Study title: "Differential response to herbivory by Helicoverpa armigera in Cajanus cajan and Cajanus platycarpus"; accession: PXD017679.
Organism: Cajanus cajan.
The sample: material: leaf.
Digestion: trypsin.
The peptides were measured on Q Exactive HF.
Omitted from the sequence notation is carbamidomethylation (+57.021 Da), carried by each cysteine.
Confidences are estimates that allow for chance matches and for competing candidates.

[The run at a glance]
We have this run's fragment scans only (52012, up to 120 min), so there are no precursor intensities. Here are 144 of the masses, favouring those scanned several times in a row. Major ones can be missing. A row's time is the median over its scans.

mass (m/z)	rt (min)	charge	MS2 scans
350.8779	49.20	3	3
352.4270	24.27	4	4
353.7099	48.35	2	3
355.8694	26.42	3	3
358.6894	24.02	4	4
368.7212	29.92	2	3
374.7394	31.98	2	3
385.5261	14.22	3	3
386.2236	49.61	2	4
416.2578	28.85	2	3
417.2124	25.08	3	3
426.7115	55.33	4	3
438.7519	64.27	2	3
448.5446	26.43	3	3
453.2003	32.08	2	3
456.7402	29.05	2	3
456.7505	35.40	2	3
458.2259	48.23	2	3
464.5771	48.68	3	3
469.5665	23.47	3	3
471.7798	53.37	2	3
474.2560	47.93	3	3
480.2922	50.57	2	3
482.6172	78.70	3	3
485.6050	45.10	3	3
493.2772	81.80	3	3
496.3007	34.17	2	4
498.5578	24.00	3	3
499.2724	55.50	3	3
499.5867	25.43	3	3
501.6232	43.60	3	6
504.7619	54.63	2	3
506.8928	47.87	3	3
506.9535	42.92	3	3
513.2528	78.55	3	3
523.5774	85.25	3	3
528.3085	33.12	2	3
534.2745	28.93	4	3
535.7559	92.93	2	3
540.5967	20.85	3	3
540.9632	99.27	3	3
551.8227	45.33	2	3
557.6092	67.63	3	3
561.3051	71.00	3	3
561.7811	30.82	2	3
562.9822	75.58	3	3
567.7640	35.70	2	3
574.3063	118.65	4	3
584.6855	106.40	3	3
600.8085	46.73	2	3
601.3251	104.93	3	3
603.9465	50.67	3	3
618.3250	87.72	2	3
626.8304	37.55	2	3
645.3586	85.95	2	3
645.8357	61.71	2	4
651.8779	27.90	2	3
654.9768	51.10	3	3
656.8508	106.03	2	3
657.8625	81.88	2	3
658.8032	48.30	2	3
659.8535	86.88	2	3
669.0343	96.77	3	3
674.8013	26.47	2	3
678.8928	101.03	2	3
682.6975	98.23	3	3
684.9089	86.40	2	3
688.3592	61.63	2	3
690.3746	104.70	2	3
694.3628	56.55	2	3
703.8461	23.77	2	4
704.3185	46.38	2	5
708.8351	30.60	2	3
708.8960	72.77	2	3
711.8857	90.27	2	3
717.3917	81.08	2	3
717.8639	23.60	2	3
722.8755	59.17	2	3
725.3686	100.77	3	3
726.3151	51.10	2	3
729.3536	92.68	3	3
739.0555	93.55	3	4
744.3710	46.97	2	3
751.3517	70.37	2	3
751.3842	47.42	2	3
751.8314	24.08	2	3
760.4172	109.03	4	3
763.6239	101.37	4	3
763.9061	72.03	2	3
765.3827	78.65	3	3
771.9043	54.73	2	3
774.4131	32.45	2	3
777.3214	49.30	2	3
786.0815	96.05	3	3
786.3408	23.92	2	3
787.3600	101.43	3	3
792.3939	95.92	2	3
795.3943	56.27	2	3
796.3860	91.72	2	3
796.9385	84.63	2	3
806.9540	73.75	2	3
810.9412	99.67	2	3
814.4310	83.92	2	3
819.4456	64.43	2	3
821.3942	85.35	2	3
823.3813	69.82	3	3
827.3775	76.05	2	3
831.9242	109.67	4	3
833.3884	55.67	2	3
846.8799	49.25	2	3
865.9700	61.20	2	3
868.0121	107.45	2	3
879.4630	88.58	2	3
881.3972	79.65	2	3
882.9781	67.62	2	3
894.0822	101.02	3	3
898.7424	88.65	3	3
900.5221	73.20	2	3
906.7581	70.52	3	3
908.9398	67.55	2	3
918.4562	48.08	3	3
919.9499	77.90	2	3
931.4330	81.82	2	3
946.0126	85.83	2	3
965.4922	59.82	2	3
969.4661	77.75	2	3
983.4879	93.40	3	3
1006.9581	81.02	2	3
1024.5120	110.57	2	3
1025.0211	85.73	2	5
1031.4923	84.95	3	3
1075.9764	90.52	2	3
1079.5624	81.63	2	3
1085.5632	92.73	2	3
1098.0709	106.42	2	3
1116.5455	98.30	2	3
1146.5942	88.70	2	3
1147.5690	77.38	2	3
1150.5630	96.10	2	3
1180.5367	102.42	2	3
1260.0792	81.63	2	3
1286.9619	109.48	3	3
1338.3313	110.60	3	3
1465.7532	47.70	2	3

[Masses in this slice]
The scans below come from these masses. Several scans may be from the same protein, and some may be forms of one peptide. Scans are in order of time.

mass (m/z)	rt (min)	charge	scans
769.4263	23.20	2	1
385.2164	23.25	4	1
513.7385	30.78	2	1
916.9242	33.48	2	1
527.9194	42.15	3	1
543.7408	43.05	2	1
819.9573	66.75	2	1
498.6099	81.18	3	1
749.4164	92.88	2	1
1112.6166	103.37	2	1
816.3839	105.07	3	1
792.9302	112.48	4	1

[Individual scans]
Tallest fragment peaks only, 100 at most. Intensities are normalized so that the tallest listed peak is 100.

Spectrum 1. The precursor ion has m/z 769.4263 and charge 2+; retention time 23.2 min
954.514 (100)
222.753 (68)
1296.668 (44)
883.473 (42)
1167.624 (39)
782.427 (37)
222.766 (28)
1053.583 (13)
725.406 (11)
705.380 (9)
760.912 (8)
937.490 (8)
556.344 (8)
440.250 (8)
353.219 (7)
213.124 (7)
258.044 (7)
Top hit: KIENVATGPNNRPK
Estimated probability: 0.99
Alternative assignments: none close
Protein: Peptidyl-prolyl cis-trans isomerase (KK1_018901, A0A151TB84)
Ion assignments:
y9	954.514
y12	1296.668
y8	883.473
y11	1167.624
y7	782.427
y10	1053.583
y6	725.406
y13++	705.380
precursor-NH3++	760.912
y9-NH3	937.490
b3-H2O	353.219

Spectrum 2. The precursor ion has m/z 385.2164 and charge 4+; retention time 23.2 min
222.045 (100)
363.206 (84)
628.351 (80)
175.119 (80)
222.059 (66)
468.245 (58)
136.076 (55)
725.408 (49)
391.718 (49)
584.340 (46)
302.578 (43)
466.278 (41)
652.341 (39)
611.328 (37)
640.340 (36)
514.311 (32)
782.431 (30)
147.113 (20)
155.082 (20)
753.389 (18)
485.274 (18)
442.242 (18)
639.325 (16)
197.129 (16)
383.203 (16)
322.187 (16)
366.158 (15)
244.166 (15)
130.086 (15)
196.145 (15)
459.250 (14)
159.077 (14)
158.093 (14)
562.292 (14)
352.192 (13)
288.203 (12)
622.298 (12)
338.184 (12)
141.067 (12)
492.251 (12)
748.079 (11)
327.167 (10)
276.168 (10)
Top hit: KIENVATGPNNRPK
Estimated probability: 0.99
Alternative assignments: none close
Protein: Peptidyl-prolyl cis-trans isomerase (KK1_018901, A0A151TB84)
Ion assignments:
y6++	363.206
y5	628.351
b4-NH3	468.245
y6	725.408
y7++	391.718
b5	584.340
y5-NH3	611.328
y4	514.311
y7	782.431
y1	147.113
int GP	155.082
b4	485.274
y8++	442.242
y7-NH3++	383.203
y2	244.166
y1-NH3	130.086
int TG	159.077
int TG-H2O	141.067
int ATGP	327.167

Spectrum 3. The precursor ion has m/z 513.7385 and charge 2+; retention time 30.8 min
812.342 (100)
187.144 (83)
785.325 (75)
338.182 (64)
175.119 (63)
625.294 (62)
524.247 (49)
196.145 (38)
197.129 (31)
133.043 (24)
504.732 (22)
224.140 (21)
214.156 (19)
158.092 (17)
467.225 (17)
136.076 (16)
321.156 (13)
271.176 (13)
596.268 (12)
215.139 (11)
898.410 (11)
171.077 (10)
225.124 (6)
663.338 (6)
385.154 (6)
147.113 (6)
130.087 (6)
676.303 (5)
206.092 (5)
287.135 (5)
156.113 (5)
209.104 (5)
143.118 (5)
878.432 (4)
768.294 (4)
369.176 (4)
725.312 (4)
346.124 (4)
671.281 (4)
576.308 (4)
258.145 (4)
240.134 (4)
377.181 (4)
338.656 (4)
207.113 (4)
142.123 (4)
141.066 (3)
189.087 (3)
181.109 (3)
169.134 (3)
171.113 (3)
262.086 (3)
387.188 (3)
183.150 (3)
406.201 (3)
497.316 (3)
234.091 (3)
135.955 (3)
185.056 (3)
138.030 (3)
Top hit: QLCTGEYR
Estimated probability: 0.99
Alternative assignments: none close
Protein: Peptidyl-prolyl cis-trans isomerase (KK1_018901, A0A151TB84)
Ion assignments:
y6	785.325
y2	338.182
y1	175.119
y5	625.294
y4	524.247
imm. C(cam)	133.043
precursor-H2O++	504.732
b2-H2O	224.140
a2	214.156
y1-NH3	158.092
y3	467.225
imm. Y	136.076
y2-NH3	321.156
y7	898.410
b2-NH3	225.124
b3-NH3	385.154
y6-NH3	768.294
b6-H2O	671.281
int CT	262.086
int CT-CO	234.091

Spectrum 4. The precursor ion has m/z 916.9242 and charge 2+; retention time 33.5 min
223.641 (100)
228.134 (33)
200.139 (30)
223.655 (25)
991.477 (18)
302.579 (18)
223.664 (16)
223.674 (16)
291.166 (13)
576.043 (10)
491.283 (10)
Top hit: NLAADDNQGNGNSASLSGK
Estimated probability: 0.60
Alternative assignments: none close
Protein: Ras-related protein Rab11A (KK1_019982, A0A151U8Y7), if the peptide is right
Ion assignments:
b2	228.134
a2	200.139
y11	991.477
y3	291.166
y5	491.283

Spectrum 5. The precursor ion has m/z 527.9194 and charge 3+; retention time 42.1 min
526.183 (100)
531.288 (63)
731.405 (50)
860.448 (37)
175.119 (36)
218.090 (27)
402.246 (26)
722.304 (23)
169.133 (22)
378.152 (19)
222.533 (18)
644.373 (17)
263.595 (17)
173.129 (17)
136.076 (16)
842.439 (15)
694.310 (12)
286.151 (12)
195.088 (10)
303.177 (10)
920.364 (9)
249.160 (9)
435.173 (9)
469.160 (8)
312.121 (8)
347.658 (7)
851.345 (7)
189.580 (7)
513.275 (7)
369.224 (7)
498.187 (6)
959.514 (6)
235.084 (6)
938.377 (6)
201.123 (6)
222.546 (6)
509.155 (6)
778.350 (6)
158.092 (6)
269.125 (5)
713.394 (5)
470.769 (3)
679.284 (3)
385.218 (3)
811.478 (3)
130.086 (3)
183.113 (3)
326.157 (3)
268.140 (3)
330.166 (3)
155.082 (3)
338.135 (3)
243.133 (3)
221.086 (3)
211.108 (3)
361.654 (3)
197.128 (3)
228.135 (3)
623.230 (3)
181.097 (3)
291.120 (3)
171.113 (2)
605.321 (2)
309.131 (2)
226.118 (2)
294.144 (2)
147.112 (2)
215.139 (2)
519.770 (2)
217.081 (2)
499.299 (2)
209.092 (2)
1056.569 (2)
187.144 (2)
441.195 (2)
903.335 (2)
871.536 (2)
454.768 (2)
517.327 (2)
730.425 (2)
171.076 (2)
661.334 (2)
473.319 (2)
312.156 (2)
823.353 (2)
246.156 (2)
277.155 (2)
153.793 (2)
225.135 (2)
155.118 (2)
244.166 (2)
Top hit: HGNCGPVESIEVQR
Estimated probability: 0.99
Alternative assignments: none close
Protein: C-terminal processing peptidase (KK1_021128, A0A151UC58)
Ion assignments:
b5	526.183
y4	531.288
y6	731.405
y7	860.448
y1	175.119
y3	402.246
b7	722.304
int PV-CO	169.133
y5	644.373
b5++	263.595
int SI-CO	173.129
y7-H2O	842.439
a7	694.310
y2-NH3	286.151
b2	195.088
y2	303.177
b9-H2O	920.364
b4	469.160
b6++	312.121
b8	851.345
y4-H2O	513.275
a5	498.187
y8	959.514
b4++	235.084
b9	938.377
int SI	201.123
b5-NH3	509.155
y1-NH3	158.092
y6-H2O	713.394
y3-NH3	385.218
int SI-H2O	183.113
int ESI	330.166
int GP	155.082
int IE	243.133
b7++	361.654
int PV	197.128
int VQ	228.135
b6	623.230
b3-H2O	291.120
b3	309.131
int IE-CO	215.139
int ES	217.081
y9	1056.569
int ESI-H2O	312.156
a8	823.353

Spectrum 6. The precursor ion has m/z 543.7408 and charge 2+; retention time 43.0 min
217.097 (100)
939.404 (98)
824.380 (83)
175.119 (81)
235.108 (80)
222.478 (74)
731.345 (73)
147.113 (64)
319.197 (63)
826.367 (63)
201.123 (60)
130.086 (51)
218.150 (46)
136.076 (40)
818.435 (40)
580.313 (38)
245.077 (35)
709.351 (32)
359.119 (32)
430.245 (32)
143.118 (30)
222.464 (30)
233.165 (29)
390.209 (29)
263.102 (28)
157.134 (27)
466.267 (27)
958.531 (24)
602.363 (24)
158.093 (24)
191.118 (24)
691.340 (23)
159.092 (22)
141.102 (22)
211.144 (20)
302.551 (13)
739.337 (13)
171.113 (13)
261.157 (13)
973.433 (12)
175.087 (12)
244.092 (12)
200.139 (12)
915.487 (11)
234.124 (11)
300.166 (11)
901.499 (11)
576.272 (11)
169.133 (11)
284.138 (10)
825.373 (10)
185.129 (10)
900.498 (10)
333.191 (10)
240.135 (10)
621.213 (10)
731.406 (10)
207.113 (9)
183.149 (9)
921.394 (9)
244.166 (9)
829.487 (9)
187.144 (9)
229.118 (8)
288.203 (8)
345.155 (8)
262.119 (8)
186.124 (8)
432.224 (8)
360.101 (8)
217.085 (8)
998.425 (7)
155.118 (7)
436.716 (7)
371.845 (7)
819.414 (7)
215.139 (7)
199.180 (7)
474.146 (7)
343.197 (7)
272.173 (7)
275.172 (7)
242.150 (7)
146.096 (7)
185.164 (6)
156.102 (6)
Top hit: FDDENFTAK
Estimated probability: 0.99
Alternative assignments: none close
Protein: Peptidyl-prolyl cis-trans isomerase (KK1_018901, A0A151TB84)
Ion assignments:
y8	939.404
y7	824.380
a2	235.108
y1	147.113
y3	319.197
y2-NH3	201.123
y1-NH3	130.086
y2	218.150
y5	580.313
y6	709.351
int DEN	359.119
b2	263.102
y4	466.267
y6-H2O	691.340
y2-H2O	200.139
b5	621.213
y8-H2O	921.394
int DDE	360.101
int DDEN	474.146

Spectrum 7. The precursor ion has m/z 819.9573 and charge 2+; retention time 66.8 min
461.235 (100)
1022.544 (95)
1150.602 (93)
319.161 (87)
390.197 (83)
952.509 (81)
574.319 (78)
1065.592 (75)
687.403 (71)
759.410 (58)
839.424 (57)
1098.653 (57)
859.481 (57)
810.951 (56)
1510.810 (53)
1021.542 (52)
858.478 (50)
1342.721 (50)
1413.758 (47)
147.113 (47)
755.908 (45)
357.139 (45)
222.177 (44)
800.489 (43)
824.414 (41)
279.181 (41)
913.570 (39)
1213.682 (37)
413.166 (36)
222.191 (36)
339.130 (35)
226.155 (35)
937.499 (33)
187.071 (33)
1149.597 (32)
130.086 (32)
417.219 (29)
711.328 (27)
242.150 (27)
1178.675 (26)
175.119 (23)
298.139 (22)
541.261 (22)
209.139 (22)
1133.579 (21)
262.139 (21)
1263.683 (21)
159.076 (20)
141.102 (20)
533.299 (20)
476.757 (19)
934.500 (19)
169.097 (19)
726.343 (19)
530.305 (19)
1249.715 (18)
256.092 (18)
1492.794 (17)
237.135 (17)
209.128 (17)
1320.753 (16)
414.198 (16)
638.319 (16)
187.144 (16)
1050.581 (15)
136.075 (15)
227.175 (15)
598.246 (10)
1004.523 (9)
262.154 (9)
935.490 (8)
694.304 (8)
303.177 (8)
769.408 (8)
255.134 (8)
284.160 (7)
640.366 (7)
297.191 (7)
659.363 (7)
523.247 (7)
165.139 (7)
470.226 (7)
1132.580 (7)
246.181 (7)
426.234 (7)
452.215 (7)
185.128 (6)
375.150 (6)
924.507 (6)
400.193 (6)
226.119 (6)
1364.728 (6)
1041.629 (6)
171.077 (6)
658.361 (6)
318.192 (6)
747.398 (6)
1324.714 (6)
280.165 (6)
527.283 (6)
Top hit: QLPSDLPLASQVKDK
Estimated probability: 0.40
Alternative assignments: none close
Protein: Membrane protein At1g06890 family (KK1_028179, A0A151S5I0), if the peptide is right
Ion assignments:
b10	1022.544
b11	1150.602
y10	1098.653
precursor-H2O++	810.951
y1	147.113
y11	1213.682
y1-NH3	130.086
b2	242.150
b5	541.261
b11-NH3	1133.579
y2	262.139
b14	1492.794
b5-H2O	523.247
b4	426.234

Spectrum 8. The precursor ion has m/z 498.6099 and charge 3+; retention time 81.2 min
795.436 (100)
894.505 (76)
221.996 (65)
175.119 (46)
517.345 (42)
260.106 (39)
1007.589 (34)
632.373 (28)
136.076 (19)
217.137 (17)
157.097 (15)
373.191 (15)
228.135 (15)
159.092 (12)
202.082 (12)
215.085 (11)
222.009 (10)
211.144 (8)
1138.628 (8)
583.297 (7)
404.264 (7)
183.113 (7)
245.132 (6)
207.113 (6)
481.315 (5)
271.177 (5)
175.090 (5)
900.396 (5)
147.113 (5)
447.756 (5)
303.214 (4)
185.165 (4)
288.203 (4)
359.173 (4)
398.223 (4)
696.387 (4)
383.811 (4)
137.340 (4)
Top hit: GAVGAMLVYDITKR
Estimated probability: 0.99
Alternative assignments: none close
Protein: Ras-related protein Rab11A (KK1_019982, A0A151U8Y7)
Ion assignments:
y6	795.436
y7	894.505
y1	175.119
y4	517.345
int GAM	260.106
y8	1007.589
y5	632.373
imm. Y	136.076
int ML-CO	217.137
int VG	157.097
int GAML	373.191
b3	228.135
y9	1138.628
y3	404.264
int ML	245.132
y7++	447.756
y2	303.214
int VGAM	359.173
y6++	398.223

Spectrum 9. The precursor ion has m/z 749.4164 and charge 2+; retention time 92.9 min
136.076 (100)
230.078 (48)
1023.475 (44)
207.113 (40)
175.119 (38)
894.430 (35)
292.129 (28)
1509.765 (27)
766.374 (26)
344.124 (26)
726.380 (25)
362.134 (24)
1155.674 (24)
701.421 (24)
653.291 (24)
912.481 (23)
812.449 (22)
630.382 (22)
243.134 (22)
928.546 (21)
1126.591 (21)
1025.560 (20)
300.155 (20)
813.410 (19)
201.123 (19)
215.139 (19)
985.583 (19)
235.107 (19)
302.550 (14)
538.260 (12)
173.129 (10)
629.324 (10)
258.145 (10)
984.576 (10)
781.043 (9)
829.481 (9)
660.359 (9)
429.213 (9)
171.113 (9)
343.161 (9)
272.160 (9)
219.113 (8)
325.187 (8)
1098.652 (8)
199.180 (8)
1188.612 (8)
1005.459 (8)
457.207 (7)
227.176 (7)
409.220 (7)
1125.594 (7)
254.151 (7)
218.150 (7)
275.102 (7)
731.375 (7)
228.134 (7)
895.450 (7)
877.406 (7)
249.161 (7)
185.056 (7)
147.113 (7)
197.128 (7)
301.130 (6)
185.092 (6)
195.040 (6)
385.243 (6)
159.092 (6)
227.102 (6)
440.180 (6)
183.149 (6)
Top hit: DNLGGLVQAGIEIAK
Estimated probability: 0.99
Alternative assignments: none close
Protein: C-terminal processing peptidase (KK1_021128, A0A151UC58)
Ion assignments:
b2	230.078
y12	1155.674
y7	701.421
y8-NH3	812.449
y6	630.382
y9	928.546
int GIE	300.155
y2-NH3	201.123
y8	829.481
b3	343.161
y11	1098.652
b5	457.207
y2	218.150
int LGG	228.134
y1	147.113
b5-NH3	440.180
Apparently also in the isolation window: YAGMLEYDGELKLPSHYLVSPPEIDR [z=4] - y1 175.119, b2 235.107, b3 292.129, y5 629.324, y6 726.380, y7 813.410, y8 912.481, y9 1025.560, y13 1509.765

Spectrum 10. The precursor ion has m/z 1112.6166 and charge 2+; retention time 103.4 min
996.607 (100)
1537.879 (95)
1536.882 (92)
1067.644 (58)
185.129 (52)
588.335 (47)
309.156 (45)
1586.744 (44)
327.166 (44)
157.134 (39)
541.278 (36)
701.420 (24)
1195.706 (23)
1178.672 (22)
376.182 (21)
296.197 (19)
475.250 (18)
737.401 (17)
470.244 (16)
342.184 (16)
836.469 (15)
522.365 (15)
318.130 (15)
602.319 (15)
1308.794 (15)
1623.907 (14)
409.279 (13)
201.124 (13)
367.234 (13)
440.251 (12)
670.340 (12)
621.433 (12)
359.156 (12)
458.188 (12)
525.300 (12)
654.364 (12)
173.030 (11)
Top hit: AIVTDTSPMIQAPVVILVNDK
Estimated probability: 0.99
Alternative assignments: none close
Protein: C-terminal processing peptidase (KK1_021128, A0A151UC58)
Ion assignments:
y9	996.607
y14 isotope	1537.879
y14	1536.882
y10	1067.644
b2	185.129
y5	588.335
a2	157.134
int PMIQA	541.278
y6	701.420
y11	1195.706
y11-NH3	1178.672
y3	376.182
int PVV	296.197
y4	475.250
int PMIQ	470.244
int PMI	342.184
int PVVIL	522.365
int TDT	318.130
y12	1308.794
y15	1623.907
int PVVI	409.279
int VT	201.124
b4-H2O	367.234
b7-H2O	670.340
int PVVILV	621.433
y3-NH3	359.156

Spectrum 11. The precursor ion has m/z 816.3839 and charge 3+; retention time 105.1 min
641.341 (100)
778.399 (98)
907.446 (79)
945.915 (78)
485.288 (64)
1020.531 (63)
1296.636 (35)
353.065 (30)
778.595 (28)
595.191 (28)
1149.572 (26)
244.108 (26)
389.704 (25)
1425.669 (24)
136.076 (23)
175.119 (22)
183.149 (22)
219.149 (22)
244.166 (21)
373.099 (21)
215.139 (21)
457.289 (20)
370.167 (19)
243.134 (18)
Top hit: no peptide assigned

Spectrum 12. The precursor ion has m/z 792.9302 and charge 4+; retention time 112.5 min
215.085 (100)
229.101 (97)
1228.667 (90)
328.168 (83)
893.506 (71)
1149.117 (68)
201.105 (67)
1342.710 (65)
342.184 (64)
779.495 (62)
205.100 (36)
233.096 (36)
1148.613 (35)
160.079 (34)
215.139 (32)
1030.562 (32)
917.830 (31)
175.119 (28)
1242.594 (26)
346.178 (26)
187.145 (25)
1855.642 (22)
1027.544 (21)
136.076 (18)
Top hit: no peptide assigned

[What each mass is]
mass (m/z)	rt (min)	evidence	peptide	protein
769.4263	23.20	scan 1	KIENVATGPNNRPK	Peptidyl-prolyl cis-trans isomerase (A0A151TB84)
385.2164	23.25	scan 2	KIENVATGPNNRPK	Peptidyl-prolyl cis-trans isomerase (A0A151TB84)
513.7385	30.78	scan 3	QLCTGEYR	Peptidyl-prolyl cis-trans isomerase (A0A151TB84)
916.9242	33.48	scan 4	NLAADDNQGNGNSASLSGK (uncertain)	Ras-related protein Rab11A (A0A151U8Y7), if the peptide is right
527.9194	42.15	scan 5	HGNCGPVESIEVQR	C-terminal processing peptidase (A0A151UC58)
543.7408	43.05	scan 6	FDDENFTAK	Peptidyl-prolyl cis-trans isomerase (A0A151TB84)
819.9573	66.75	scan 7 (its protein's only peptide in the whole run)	QLPSDLPLASQVKDK (only a guess)	Membrane protein At1g06890 family (A0A151S5I0), if the peptide is right (rests on one peptide)
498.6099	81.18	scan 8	GAVGAMLVYDITKR	Ras-related protein Rab11A (A0A151U8Y7)
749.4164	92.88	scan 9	DNLGGLVQAGIEIAK	C-terminal processing peptidase (A0A151UC58)
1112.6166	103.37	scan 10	AIVTDTSPMIQAPVVILVNDK	C-terminal processing peptidase (A0A151UC58)
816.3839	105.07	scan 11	unassigned	-
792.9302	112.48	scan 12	unassigned	-

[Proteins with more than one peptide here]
- Scans 1, 2, 3 and 6: 3 peptides of Peptidyl-prolyl cis-trans isomerase (KK1_018901, A0A151TB84). These scans cover residues 61-68, 111-119 and 170-183 of its 194 residues.
- Scans 5, 9 and 10: 3 peptides of C-terminal processing peptidase (KK1_021128, A0A151UC58). These scans cover residues 231-244, 302-316 and 338-358 of its 447 residues.